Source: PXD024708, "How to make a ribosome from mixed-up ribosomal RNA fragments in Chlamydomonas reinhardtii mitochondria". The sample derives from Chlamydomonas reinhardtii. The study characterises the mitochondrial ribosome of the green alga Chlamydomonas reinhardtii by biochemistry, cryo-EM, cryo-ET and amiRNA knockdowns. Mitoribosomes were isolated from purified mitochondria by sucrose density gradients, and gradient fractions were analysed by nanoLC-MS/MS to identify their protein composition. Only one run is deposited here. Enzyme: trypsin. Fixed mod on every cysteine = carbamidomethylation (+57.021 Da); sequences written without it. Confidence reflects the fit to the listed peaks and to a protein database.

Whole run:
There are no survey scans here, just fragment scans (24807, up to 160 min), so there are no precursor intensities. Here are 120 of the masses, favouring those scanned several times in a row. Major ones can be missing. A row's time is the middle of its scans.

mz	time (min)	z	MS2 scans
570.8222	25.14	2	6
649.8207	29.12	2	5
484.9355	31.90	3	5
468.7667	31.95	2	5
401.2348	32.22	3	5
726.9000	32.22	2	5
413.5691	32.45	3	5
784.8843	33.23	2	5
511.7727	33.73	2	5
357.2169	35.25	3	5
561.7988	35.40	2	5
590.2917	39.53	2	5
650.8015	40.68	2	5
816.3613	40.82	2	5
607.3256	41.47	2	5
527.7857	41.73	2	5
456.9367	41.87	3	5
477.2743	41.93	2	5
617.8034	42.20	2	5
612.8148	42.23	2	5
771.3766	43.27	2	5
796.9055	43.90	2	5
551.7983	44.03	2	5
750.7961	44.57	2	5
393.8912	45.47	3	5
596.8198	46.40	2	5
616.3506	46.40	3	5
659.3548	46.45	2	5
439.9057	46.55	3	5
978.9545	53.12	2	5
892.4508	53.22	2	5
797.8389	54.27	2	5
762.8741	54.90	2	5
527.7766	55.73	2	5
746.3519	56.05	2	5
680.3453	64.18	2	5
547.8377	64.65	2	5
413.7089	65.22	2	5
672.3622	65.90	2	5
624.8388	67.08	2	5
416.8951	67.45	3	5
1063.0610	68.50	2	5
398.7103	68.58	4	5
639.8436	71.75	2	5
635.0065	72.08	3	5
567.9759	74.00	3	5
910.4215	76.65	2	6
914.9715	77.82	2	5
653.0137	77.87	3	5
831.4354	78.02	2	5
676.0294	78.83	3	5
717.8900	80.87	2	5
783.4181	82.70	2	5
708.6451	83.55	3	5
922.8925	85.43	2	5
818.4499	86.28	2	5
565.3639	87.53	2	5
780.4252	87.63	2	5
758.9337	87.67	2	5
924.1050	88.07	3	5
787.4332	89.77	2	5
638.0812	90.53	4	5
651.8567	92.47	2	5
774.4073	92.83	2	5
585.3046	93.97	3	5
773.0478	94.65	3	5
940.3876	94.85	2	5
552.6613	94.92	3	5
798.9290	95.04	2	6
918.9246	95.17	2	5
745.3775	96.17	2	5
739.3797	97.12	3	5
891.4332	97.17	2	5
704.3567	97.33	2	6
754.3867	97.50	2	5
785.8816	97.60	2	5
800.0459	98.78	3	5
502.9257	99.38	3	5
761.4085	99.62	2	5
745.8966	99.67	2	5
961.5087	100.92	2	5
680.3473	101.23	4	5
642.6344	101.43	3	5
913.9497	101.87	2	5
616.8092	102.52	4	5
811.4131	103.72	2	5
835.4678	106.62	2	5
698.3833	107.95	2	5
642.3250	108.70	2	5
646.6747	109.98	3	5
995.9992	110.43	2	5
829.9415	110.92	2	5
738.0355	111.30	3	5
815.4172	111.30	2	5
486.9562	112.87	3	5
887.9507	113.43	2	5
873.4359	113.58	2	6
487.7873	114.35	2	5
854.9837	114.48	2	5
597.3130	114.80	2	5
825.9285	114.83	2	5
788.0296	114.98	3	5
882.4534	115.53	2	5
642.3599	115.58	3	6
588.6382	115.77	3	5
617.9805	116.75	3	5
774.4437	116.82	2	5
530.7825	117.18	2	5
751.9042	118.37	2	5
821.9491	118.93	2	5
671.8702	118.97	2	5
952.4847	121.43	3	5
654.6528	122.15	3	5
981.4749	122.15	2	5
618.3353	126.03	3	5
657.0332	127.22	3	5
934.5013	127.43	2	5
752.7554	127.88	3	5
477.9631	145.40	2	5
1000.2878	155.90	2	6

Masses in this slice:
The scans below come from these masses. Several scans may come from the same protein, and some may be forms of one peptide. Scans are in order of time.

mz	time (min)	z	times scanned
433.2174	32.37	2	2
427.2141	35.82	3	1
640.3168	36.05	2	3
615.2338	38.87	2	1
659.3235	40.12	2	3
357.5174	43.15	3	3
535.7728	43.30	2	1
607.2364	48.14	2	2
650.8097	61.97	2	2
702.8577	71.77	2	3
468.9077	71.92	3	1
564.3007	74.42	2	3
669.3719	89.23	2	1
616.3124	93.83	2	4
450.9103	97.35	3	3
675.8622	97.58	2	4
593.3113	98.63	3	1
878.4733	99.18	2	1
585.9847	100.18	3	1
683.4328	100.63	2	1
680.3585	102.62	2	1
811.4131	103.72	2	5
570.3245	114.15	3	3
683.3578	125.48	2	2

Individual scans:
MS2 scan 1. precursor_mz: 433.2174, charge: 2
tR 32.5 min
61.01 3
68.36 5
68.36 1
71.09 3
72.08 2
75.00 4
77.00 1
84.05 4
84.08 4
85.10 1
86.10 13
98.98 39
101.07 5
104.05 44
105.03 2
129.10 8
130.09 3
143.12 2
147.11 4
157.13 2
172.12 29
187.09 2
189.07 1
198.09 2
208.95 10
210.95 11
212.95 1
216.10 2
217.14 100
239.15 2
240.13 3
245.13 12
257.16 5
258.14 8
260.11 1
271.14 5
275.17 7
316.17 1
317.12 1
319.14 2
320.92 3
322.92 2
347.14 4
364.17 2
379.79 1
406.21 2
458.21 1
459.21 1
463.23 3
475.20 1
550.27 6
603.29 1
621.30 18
Ion assignments:
147.11: y1
275.17: y2
406.21: y3
463.23: y4
550.27: y5
621.30: y6
245.13: b2
316.17: b3
129.10: y1-18
130.09: y1-17
257.16: y2-18
258.14: y2-17
603.29: y6-18
217.14: a2
189.07: internal GM
198.09: internal ASG-18
216.10: internal ASG
260.11: internal MQ
347.14: internal ASGM
84.05: immonium Q-17
84.08: immonium K-17
86.10: immonium L/I
101.07: immonium Q
104.05: immonium M
Candidates, best first: {"MIASGMQK": "firm, 99%"}
Protein: Malic enzyme (CHLRE_06g268750v5, A0A2K3DN65)

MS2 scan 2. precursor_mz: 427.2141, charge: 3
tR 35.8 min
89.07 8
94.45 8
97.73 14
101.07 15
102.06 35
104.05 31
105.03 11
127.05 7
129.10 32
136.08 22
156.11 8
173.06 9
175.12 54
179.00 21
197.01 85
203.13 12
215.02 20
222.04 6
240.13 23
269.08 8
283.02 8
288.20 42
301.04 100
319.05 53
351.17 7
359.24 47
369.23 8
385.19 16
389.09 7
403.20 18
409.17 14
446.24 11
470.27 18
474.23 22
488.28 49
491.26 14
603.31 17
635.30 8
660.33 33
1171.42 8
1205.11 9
Ion assignments:
175.12: y1
288.20: y2
359.24: y3
488.28: y4
603.31: y5
660.33: y6
470.27: y4-18
240.13: b2-18
403.20: b3-18
474.23: b4-18
102.06: a1
173.06: internal GD
491.26: internal KYAQ
101.07: immonium Q
136.08: immonium Y
Candidates, best first: {"EKYAQGDEALR": "firm, 99%"}
Protein: Malic enzyme (CHLRE_06g268750v5, A0A2K3DN65)

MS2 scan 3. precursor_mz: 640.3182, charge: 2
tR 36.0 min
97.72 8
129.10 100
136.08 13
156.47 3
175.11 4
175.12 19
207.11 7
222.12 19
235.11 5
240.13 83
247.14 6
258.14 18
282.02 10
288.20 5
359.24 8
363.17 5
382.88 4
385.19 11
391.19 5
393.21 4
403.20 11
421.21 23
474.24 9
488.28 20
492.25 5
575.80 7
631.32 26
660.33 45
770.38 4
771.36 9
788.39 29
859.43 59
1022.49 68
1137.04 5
Same neutral mass as scan 2, at another charge and at about the same time. Recurring here: that scan's y1, y2, y3, y4 and y6.
Ion assignments:
175.12: y1
288.20: y2
359.24: y3
488.28: y4
660.33: y6
788.39: y7
859.43: y8
1022.49: y9
575.80: y10(2+)
258.14: b2
421.21: b3
492.25: b4
770.38: y7-18
771.36: y7-17
240.13: b2-18
403.20: b3-18
474.24: b4-18
393.21: a3
631.32: precursor-18(2+)
207.11: internal YA-28
235.11: internal YA
363.17: internal YAQ
136.08: immonium Y
Candidates, best first: {"EKYAQGDEALR": "firm, 99%"}
Protein: Malic enzyme (CHLRE_06g268750v5, A0A2K3DN65)

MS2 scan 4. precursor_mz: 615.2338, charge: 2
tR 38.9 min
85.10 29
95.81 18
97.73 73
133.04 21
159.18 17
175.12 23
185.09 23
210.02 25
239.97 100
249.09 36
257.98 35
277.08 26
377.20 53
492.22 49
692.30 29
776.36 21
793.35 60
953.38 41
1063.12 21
Ion assignments:
175.12: y1
377.20: y3
492.22: y4
692.30: y6
793.35: y7
953.38: y8
277.08: b2
249.09: a2
133.04: immonium C(cam)
Candidates, best first: {"M(+15.99)ECTAEDAMR": "firm, 99%"}
Protein: Malic enzyme (CHLRE_06g268750v5, A0A2K3DN65)

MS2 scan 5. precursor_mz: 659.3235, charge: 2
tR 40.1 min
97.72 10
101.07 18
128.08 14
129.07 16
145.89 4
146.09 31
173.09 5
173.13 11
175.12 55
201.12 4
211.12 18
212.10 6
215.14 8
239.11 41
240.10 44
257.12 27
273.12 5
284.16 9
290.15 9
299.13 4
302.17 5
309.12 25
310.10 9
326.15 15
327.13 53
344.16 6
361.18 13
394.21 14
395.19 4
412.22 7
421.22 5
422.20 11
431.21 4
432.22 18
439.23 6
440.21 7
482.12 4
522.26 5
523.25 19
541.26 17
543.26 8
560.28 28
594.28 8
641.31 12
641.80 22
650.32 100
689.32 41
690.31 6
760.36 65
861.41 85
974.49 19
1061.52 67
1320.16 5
Ion assignments:
175.12: y1
290.15: y2
361.18: y3
432.22: y4
560.28: y5
689.32: y6
760.36: y7
861.41: y8
431.21: y8(2+)
974.49: y9
1061.52: y10
257.12: b2
344.16: b3
273.12: y2-17
543.26: y5-17
422.20: y8-18(2+)
522.26: y10-18(2+)
239.11: b2-18
240.10: b2-17
326.15: b3-18
327.13: b3-17
439.23: b4-18
440.21: b4-17
541.26: b5-17
101.07: a1
650.32: precursor-18(2+)
173.13: internal SL-28
201.12: internal SL
215.14: internal LT
284.16: internal SLT-18
302.17: internal SLT
Candidates, best first: {"QQSLTAEQAADR": "firm, 99%"}
Protein: Malic enzyme (CHLRE_06g268750v5, A0A2K3DN65)

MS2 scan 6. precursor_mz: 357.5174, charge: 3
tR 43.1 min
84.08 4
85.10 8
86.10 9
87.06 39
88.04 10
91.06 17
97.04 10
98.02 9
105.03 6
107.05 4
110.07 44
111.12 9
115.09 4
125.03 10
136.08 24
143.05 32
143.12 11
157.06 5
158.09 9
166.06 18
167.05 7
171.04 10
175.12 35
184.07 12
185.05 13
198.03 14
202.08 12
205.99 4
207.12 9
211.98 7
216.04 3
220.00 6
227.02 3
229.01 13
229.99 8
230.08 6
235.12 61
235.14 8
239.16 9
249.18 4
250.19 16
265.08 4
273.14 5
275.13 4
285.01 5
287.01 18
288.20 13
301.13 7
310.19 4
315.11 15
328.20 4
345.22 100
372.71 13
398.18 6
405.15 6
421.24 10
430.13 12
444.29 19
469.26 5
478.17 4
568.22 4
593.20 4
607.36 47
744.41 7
Ion assignments:
175.12: y1
288.20: y2
345.22: y3
444.29: y4
607.36: y5
744.41: y6
372.71: y6(2+)
421.24: y7(2+)
230.08: b2
158.09: y1-17
328.20: y3-17
87.06: a1
202.08: a2
207.12: internal PH-28
235.12: internal PH
273.14: internal HY-28
301.13: internal HY
398.18: internal PHY
86.10: immonium L/I
88.04: immonium D
110.07: immonium H
136.08: immonium Y
Candidates, best first: {"NDPHYVGLR": "firm, 99%"}
Protein: Malic enzyme (CHLRE_06g268750v5, A0A2K3DN65)

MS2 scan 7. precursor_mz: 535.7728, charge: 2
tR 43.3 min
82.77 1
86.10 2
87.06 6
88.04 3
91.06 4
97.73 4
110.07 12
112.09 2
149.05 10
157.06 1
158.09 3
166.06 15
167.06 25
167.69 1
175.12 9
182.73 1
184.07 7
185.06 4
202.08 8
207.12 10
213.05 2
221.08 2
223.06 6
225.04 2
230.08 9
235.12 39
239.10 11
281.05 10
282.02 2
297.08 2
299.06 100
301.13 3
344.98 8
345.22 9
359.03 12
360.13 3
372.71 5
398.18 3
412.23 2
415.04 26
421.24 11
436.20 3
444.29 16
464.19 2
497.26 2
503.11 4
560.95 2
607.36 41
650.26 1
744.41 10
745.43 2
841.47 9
The same neutral mass as scan 6, in a different charge state and at about the same time. The peaks in common include that scan's b2, y1, y3, y4, y5, y6, y6(2+) and y7(2+).
Ion assignments:
175.12: y1
345.22: y3
444.29: y4
607.36: y5
744.41: y6
372.71: y6(2+)
841.47: y7
421.24: y7(2+)
230.08: b2
464.19: b4
158.09: y1-17
213.05: b2-17
87.06: a1
202.08: a2
436.20: a4
398.18: internal PHY
86.10: immonium L/I
88.04: immonium D
110.07: immonium H
112.09: immonium R-17
Candidates, best first: {"NDPHYVGLR": "firm, 99%"}
Protein: Malic enzyme (CHLRE_06g268750v5, A0A2K3DN65)

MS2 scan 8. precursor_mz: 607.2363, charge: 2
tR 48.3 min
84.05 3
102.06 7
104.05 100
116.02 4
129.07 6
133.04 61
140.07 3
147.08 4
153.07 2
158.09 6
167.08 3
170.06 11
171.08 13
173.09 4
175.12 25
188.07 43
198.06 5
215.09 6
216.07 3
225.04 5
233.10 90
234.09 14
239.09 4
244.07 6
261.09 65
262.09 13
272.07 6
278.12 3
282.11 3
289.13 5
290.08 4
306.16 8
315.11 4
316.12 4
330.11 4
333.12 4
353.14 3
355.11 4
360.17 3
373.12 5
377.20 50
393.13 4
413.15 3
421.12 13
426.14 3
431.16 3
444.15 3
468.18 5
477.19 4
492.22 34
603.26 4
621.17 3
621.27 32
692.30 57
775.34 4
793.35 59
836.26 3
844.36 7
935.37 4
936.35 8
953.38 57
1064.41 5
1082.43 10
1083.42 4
Against scan 4, this peptide measures about 15.99 Da lighter. Recurring here: scan 4's y1, y3, y4, y6, y7 and y8. Moved by the same mass: scan 4's b2 to 261.09.
Ion assignments:
175.12: y1
306.16: y2
377.20: y3
492.22: y4
621.27: y5
692.30: y6
793.35: y7
953.38: y8
477.19: y8(2+)
1082.43: y9
261.09: b2
421.12: b3
158.09: y1-17
289.13: y2-17
360.17: y3-17
603.26: y5-18
775.34: y7-18
935.37: y8-18
936.35: y8-17
468.18: y8-18(2+)
1064.41: y9-18
233.10: a2
393.13: a3
173.09: internal TA
234.09: internal CT-28
244.07: internal CT-18
262.09: internal CT
272.07: internal EC-18
290.08: internal EC
315.11: internal CTA-18
316.12: internal AED
333.12: internal CTA
84.05: immonium E-18
102.06: immonium E
104.05: immonium M
133.04: immonium C(cam)
Candidates, best first: {"MECTAEDAMR": "firm, 99%"}
Protein: Malic enzyme (CHLRE_06g268750v5, A0A2K3DN65)

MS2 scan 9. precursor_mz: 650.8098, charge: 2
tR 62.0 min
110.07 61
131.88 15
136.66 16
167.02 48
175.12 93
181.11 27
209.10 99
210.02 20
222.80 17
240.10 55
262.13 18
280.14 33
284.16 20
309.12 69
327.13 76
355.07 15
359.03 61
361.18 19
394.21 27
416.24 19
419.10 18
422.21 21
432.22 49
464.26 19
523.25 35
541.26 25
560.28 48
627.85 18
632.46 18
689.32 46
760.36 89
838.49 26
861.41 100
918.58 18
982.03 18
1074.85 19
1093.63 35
Compared with scan 5, the neutral mass is about 17.03 Da lighter. Shared peaks include that scan's y1, y3, y4, y5, y6, y7 and y8. Shifted by that mass: that scan's b2 to 240.10, b3 to 327.13.
Ion assignments:
175.12: y1
361.18: y3
432.22: y4
560.28: y5
689.32: y6
760.36: y7
861.41: y8
240.10: b2
327.13: b3
541.26: b5
309.12: b3-18
422.21: b4-18
523.25: b5-18
Candidates, best first: {"(-17.03)-QQSLTAEQAADR": "firm, 99%"}
Protein: Malic enzyme (CHLRE_06g268750v5, A0A2K3DN65)

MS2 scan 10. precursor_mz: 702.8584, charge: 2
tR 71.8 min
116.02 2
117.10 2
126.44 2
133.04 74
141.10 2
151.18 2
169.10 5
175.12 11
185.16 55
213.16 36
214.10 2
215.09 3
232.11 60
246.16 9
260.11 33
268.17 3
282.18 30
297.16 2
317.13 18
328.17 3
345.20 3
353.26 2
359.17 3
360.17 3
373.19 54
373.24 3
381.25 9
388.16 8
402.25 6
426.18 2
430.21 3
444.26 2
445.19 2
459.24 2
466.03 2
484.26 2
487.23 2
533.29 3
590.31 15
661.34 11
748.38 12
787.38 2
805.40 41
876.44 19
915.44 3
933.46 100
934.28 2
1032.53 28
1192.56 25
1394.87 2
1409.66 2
Ion assignments:
175.12: y1
246.16: y2
402.25: y4
533.29: y5
590.31: y6
661.34: y7
748.38: y8
805.40: y9
876.44: y10
933.46: y11
1032.53: y12
1192.56: y13
213.16: b2
373.19: b3
787.38: y9-18
430.21: y10-17(2+)
915.44: y11-18
185.16: a2
345.20: a3
232.11: internal VC-28
260.11: internal VC
317.13: internal CVG
359.17: internal VCV
388.16: internal CVGA
133.04: immonium C(cam)
Candidates, best first: {"IVCVGAGSAGMGVAR": "firm, 99%"}
Protein: Malic enzyme (CHLRE_06g268750v5, A0A2K3DN65)

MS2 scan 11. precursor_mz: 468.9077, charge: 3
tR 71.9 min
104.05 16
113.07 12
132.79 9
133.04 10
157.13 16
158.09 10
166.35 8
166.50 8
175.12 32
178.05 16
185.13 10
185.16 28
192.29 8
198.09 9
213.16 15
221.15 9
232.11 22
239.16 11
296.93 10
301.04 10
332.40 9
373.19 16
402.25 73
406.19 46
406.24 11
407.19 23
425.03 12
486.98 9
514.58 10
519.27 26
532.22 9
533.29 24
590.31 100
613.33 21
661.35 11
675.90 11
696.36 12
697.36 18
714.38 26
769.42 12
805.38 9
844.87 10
The same neutral mass as scan 10, in a different charge state and at about the same time. Shared peaks include scan 10's b2, b3, y1, y4, y5, y6 and y7.
Ion assignments:
175.12: y1
402.25: y4
533.29: y5
590.31: y6
661.35: y7
213.16: b2
373.19: b3
158.09: y1-17
185.16: a2
104.05: immonium M
133.04: immonium C(cam)
Candidates, best first: {"IVCVGAGSAGMGVAR": "firm, 99%"}
Protein: Malic enzyme (CHLRE_06g268750v5, A0A2K3DN65)

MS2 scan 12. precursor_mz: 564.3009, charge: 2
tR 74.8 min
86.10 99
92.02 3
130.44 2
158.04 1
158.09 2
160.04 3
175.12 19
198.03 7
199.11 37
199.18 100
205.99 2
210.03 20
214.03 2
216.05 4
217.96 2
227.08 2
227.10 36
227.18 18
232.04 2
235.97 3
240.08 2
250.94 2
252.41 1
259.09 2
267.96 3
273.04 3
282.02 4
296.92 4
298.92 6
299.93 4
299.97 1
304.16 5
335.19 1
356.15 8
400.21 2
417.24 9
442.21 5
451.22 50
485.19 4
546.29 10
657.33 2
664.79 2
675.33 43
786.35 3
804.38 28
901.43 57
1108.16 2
Ion assignments:
175.12: y1
304.16: y2
417.24: y3
546.29: y4
675.33: y5
804.38: y6
901.43: y7
451.22: y7(2+)
227.18: b2
158.09: y1-17
400.21: y3-17
657.33: y5-18
786.35: y6-18
442.21: y7-18(2+)
199.18: a2
199.11: internal PE-28
227.10: internal PE
259.09: internal EE
356.15: internal PEE
485.19: internal PEEE
86.10: immonium L/I
Candidates, best first: {"LIPEEELER": "firm, 99%"}
Protein: Malic enzyme (CHLRE_06g268750v5, A0A2K3DN65)

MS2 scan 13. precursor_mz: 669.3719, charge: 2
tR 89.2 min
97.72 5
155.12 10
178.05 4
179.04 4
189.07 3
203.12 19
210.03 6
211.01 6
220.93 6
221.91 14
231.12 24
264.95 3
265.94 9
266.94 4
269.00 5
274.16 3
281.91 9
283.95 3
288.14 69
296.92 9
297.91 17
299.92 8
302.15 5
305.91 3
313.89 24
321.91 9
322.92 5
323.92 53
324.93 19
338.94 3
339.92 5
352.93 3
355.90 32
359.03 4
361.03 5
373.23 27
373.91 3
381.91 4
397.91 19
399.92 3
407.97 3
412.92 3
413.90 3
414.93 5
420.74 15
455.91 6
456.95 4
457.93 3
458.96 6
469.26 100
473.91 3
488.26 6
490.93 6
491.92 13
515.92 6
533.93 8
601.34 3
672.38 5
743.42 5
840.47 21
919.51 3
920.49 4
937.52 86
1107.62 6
Ion assignments:
488.26: y4
601.34: y5
672.38: y6
743.42: y7
840.47: y8
420.74: y8(2+)
937.52: y9
469.26: y9(2+)
1107.62: y11
231.12: b2
288.14: b3
203.12: a2
189.07: internal MG
302.15: internal MGL
Candidates, best first: {"VMGLPPAALGQQR": "firm, 99%"}
Protein: Malic enzyme (CHLRE_06g268750v5, A0A2K3DN65)

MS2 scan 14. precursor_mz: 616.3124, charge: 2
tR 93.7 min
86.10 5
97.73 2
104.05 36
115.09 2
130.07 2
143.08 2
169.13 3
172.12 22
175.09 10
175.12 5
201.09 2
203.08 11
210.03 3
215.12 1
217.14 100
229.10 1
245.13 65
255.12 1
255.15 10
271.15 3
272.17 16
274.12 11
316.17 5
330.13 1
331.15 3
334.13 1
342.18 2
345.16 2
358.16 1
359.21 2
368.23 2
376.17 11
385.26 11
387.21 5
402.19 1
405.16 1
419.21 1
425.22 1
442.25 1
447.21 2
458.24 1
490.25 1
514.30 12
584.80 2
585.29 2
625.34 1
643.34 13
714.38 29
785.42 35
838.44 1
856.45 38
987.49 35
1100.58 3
Ion assignments:
175.12: y1
272.17: y2
385.26: y3
514.30: y4
643.34: y5
714.38: y6
785.42: y7
856.45: y8
987.49: y9
1100.58: y10
245.13: b2
376.17: b3
447.21: b4
255.15: y2-17
368.23: y3-17
625.34: y5-18
838.44: y8-18
358.16: b3-18
217.14: a2
419.21: a4
115.09: internal AA-28
143.08: internal AA
175.09: internal MA-28
201.09: internal AE
203.08: internal MA
274.12: internal MAA
316.17: internal LMA
330.13: internal AEE
345.16: internal MAAA
387.21: internal LMAA
86.10: immonium L/I
104.05: immonium M
Candidates, best first: {"MLMAAAEELPR": "firm, 99%"}
Protein: Malic enzyme (CHLRE_06g268750v5, A0A2K3DN65)

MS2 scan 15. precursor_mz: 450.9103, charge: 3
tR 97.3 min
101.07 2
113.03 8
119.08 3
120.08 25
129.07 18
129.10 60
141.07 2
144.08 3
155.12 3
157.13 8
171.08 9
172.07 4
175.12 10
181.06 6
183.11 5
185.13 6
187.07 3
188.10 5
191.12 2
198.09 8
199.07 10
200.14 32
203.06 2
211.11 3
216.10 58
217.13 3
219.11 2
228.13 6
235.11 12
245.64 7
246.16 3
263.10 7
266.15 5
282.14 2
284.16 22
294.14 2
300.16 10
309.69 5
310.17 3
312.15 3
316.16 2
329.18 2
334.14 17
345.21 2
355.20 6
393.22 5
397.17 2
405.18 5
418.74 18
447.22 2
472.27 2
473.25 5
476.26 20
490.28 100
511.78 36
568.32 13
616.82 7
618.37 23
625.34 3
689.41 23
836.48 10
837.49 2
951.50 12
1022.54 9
Ion assignments:
175.12: y1
246.16: y2
393.22: y3
490.28: y4
245.64: y4(2+)
618.37: y5
309.69: y5(2+)
689.41: y6
345.21: y6(2+)
836.48: y7
418.74: y7(2+)
951.50: y8
476.26: y8(2+)
1022.54: y9
511.78: y9(2+)
568.32: y10(2+)
625.34: y11(2+)
216.10: b2
329.18: b3
472.27: y4-18
473.25: y4-17
616.82: y11-17(2+)
198.09: b2-18
199.07: b2-17
312.15: b3-17
188.10: a2
157.13: internal IA-28
185.13: internal IA
187.07: internal AD
191.12: internal FA-28
200.14: internal AK
219.11: internal FA
228.13: internal NI
235.11: internal DF-28
263.10: internal DF
300.16: internal IAD
316.16: internal PFA
334.14: internal ADF
405.18: internal ADFA
447.22: internal IADF
120.08: immonium F
Candidates, best first: {"TNIADFAKPFAR": "firm, 99%"}
Protein: Malic enzyme (CHLRE_06g268750v5, A0A2K3DN65)

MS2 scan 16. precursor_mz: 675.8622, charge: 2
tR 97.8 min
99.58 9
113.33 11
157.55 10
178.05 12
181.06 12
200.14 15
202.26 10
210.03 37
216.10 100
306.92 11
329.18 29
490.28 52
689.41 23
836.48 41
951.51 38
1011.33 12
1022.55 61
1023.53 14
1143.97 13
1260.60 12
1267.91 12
The same neutral mass as scan 15, at another charge and at about the same time. Shared peaks include that scan's b2, b3, y4, y6, y7, y8 and y9.
Ion assignments:
490.28: y4
689.41: y6
836.48: y7
951.51: y8
1022.55: y9
216.10: b2
329.18: b3
200.14: internal AK
Candidates, best first: {"TNIADFAKPFAR": "firm, 99%"}
Protein: Malic enzyme (CHLRE_06g268750v5, A0A2K3DN65)

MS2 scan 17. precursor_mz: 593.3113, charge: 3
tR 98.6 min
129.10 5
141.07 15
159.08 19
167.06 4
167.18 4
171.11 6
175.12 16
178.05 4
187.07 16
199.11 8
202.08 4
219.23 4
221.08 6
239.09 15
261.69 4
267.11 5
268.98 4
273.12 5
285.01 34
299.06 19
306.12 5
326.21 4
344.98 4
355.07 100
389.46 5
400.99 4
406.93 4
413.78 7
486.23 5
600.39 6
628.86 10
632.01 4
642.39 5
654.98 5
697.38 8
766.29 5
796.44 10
Ion assignments:
175.12: y1
600.39: y5
413.78: y7(2+)
628.86: y11(2+)
697.38: y12(2+)
796.44: y14(2+)
187.07: b2
159.08: a2
Candidates, best first: {"ADPTHEGEDLLAVVRR": "good, 90%"}
Protein: Malic enzyme (CHLRE_06g268750v5, A0A2K3DN65)

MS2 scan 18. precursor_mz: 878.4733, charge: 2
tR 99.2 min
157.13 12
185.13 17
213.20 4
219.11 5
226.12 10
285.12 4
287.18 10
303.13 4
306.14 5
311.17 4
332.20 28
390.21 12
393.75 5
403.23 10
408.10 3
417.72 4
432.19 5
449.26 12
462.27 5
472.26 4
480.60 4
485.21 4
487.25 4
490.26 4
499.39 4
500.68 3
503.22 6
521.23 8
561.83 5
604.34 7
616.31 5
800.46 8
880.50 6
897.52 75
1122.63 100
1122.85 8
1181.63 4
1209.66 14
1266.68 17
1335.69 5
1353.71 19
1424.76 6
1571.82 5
Ion assignments:
390.21: y4
604.34: y6
800.46: y8
897.52: y9
449.26: y9(2+)
1122.63: y11
1209.66: y12
1266.68: y13
1353.71: y14
1424.76: y15
1571.82: y16
185.13: b2
332.20: b3
403.23: b4
490.26: b5
880.50: y9-17
472.26: b5-18
616.31: b7-18
157.13: a2
462.27: a5
219.11: internal FA
226.12: internal PQ
303.13: internal ASGS
306.14: internal FAS
Candidates, best first: {"AIFASGSPQPPVTLASGR": "firm, 99%"}
Protein: Malic enzyme (CHLRE_06g268750v5, A0A2K3DN65)

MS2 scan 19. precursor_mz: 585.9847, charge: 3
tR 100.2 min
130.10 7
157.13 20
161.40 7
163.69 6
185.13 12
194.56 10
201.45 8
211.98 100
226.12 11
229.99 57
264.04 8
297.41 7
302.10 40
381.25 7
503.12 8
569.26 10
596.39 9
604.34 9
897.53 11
Same neutral mass as scan 18, at another charge. Recurring here: that scan's b2, y6 and y9.
Ion assignments:
604.34: y6
897.53: y9
185.13: b2
157.13: a2
Candidates, best first: {"AIFASGSPQPPVTLASGR": "tentative, 60%"}
Protein: Malic enzyme (CHLRE_06g268750v5, A0A2K3DN65), if the peptide is right

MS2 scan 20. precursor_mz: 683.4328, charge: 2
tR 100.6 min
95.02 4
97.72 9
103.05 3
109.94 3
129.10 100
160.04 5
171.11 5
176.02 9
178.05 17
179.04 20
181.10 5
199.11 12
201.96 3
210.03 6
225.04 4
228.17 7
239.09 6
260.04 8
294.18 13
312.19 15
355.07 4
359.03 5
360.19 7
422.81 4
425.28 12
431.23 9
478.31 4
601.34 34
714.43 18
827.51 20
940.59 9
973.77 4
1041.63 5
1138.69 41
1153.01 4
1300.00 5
Ion assignments:
360.19: y4
431.23: y5
601.34: y7
714.43: y8
827.51: y9
940.59: y10
1041.63: y11
1138.69: y12
228.17: b2
294.18: internal PTI-18
312.19: internal PTI
425.28: internal PTIL
Candidates, best first: {"VKPTILLGLAGAGR": "firm, 99%"}
Protein: Malic enzyme (CHLRE_06g268750v5, A0A2K3DN65)

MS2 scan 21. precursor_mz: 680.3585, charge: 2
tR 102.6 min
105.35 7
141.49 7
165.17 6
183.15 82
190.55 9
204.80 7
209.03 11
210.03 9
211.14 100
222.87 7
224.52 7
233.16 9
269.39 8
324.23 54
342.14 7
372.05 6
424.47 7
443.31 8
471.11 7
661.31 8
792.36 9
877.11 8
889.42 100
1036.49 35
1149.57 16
Ion assignments:
661.31: y6
792.36: y7
889.42: y8
1036.49: y9
1149.57: y10
211.14: b2
324.23: b3
183.15: a2
Candidates, best first: {"PIIFPMSNPTSR": "good, 90%"}
Protein: Malic enzyme (CHLRE_06g268750v5, A0A2K3DN65)

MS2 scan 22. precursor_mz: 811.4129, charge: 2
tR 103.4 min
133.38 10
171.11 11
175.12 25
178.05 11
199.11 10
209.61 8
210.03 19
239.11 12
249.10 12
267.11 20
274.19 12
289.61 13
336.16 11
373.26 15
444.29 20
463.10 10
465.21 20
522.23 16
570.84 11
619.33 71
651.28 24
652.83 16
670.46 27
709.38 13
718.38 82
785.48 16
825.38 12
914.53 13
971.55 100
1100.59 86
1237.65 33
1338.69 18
Relative to scan 17, the neutral mass is about 156.10 Da lighter. The peaks in common include scan 17's y1. Shifted by that mass, divided by the ion's charge: that scan's y5 to 444.29 (y4 here), y12(2+) to 619.33 (y11(2+) here), y14(2+) to 718.38 (y13(2+) here).
Ion assignments:
175.12: y1
274.19: y2
373.26: y3
444.29: y4
670.46: y6
785.48: y7
914.53: y8
971.55: y9
1100.59: y10
1237.65: y11
619.33: y11(2+)
1338.69: y12
718.38: y13(2+)
522.23: b5
651.28: b6
709.38: y13-18(2+)
171.11: internal AV
199.11: internal PT
239.11: internal TH
249.10: internal HE-18
267.11: internal HE
336.16: internal PTH
465.21: internal PTHE
Candidates, best first: {"ADPTHEGEDLLAVVR": "firm, 99%"}
Protein: Malic enzyme (CHLRE_06g268750v5, A0A2K3DN65)

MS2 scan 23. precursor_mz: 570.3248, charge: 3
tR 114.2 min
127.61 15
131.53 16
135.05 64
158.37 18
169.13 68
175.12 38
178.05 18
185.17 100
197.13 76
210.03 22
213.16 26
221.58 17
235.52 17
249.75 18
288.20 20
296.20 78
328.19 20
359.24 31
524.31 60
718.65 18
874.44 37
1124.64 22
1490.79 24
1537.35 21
Ion assignments:
175.12: y1
288.20: y2
359.24: y3
874.44: y8
213.16: b2
185.17: a2
296.20: internal PVV
328.19: internal VID
524.31: internal PVVID
Candidates, best first: {"VLPVVIDVGTNNEALR": "good, 90%"}
Protein: Malic enzyme (CHLRE_06g268750v5, A0A2K3DN65)

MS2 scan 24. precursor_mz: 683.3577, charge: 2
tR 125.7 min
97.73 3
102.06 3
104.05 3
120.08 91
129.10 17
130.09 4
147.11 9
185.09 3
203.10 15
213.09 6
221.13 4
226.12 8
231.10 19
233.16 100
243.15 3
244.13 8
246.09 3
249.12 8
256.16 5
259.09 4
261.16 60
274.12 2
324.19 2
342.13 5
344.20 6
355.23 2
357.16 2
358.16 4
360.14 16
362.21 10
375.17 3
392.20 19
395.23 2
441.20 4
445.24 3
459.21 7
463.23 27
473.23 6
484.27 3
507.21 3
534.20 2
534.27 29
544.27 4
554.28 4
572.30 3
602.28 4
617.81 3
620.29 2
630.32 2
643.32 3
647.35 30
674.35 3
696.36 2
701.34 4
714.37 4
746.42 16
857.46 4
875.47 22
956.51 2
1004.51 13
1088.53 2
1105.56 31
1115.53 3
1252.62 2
Ion assignments:
147.11: y1
392.20: y3
463.23: y4
534.27: y5
647.35: y6
746.42: y7
875.47: y8
1004.51: y9
1252.62: y11
261.16: b2
362.21: b3
620.29: b5
1105.56: b10
129.10: y1-18
130.09: y1-17
243.15: y2-18
244.13: y2-17
375.17: y3-17
857.46: y8-18
1088.53: y10-17
544.27: y10-18(2+)
617.81: y11-18(2+)
344.20: b3-18
602.28: b5-18
701.34: b6-18
956.51: b9-18
233.16: a2
674.35: precursor-18(2+)
203.10: internal TE-28
213.09: internal TE-18
221.13: internal FT-28
231.10: internal TE
246.09: internal MN
249.12: internal FT
256.16: internal LAA
259.09: internal EE
274.12: internal AAM
342.13: internal TEE-18
355.23: internal VLAA
358.16: internal EEV
360.14: internal TEE
459.21: internal TEEV
507.21: internal FTEE
102.06: immonium E
104.05: immonium M
120.08: immonium F
Candidates, best first: {"LFTEEVLAAMNK": "firm, 99%"}
Protein: Malic enzyme (CHLRE_06g268750v5, A0A2K3DN65)

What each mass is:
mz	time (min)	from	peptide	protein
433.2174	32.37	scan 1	MIASGMQK	Malic enzyme (A0A2K3DN65)
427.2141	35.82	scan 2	EKYAQGDEALR	Malic enzyme (A0A2K3DN65)
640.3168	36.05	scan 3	EKYAQGDEALR	Malic enzyme (A0A2K3DN65)
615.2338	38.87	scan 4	M(+15.99)ECTAEDAMR	Malic enzyme (A0A2K3DN65)
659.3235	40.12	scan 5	QQSLTAEQAADR	Malic enzyme (A0A2K3DN65)
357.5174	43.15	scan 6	NDPHYVGLR	Malic enzyme (A0A2K3DN65)
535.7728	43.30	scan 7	NDPHYVGLR	Malic enzyme (A0A2K3DN65)
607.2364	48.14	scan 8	MECTAEDAMR	Malic enzyme (A0A2K3DN65)
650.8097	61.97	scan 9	(-17.03)-QQSLTAEQAADR	Malic enzyme (A0A2K3DN65)
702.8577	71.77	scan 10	IVCVGAGSAGMGVAR	Malic enzyme (A0A2K3DN65)
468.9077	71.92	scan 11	IVCVGAGSAGMGVAR	Malic enzyme (A0A2K3DN65)
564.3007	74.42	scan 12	LIPEEELER	Malic enzyme (A0A2K3DN65)
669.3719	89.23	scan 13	VMGLPPAALGQQR	Malic enzyme (A0A2K3DN65)
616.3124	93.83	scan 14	MLMAAAEELPR	Malic enzyme (A0A2K3DN65)
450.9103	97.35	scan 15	TNIADFAKPFAR	Malic enzyme (A0A2K3DN65)
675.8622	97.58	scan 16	TNIADFAKPFAR	Malic enzyme (A0A2K3DN65)
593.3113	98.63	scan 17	ADPTHEGEDLLAVVRR	Malic enzyme (A0A2K3DN65)
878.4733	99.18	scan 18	AIFASGSPQPPVTLASGR	Malic enzyme (A0A2K3DN65)
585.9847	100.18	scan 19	AIFASGSPQPPVTLASGR (uncertain)	Malic enzyme (A0A2K3DN65), if the peptide is right
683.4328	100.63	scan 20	VKPTILLGLAGAGR	Malic enzyme (A0A2K3DN65)
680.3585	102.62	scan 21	PIIFPMSNPTSR	Malic enzyme (A0A2K3DN65)
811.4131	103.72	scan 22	ADPTHEGEDLLAVVR	Malic enzyme (A0A2K3DN65)
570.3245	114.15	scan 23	VLPVVIDVGTNNEALR	Malic enzyme (A0A2K3DN65)
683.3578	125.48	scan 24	LFTEEVLAAMNK	Malic enzyme (A0A2K3DN65)

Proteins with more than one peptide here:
- Scans 1, 2, 3, 4, 5, 6, 7, 8, 9, 10, 11, 12, 13, 14, 15, 16, 17, 18, 20, 21, 22, 23 and 24: 17 peptides of Malic enzyme (CHLRE_06g268750v5, A0A2K3DN65). These scans cover residues 251-275, 349-396, 411-464, 471-492, 498-515, 547-566 and 603-613 of its 637 residues. Scan 19 may belong here too.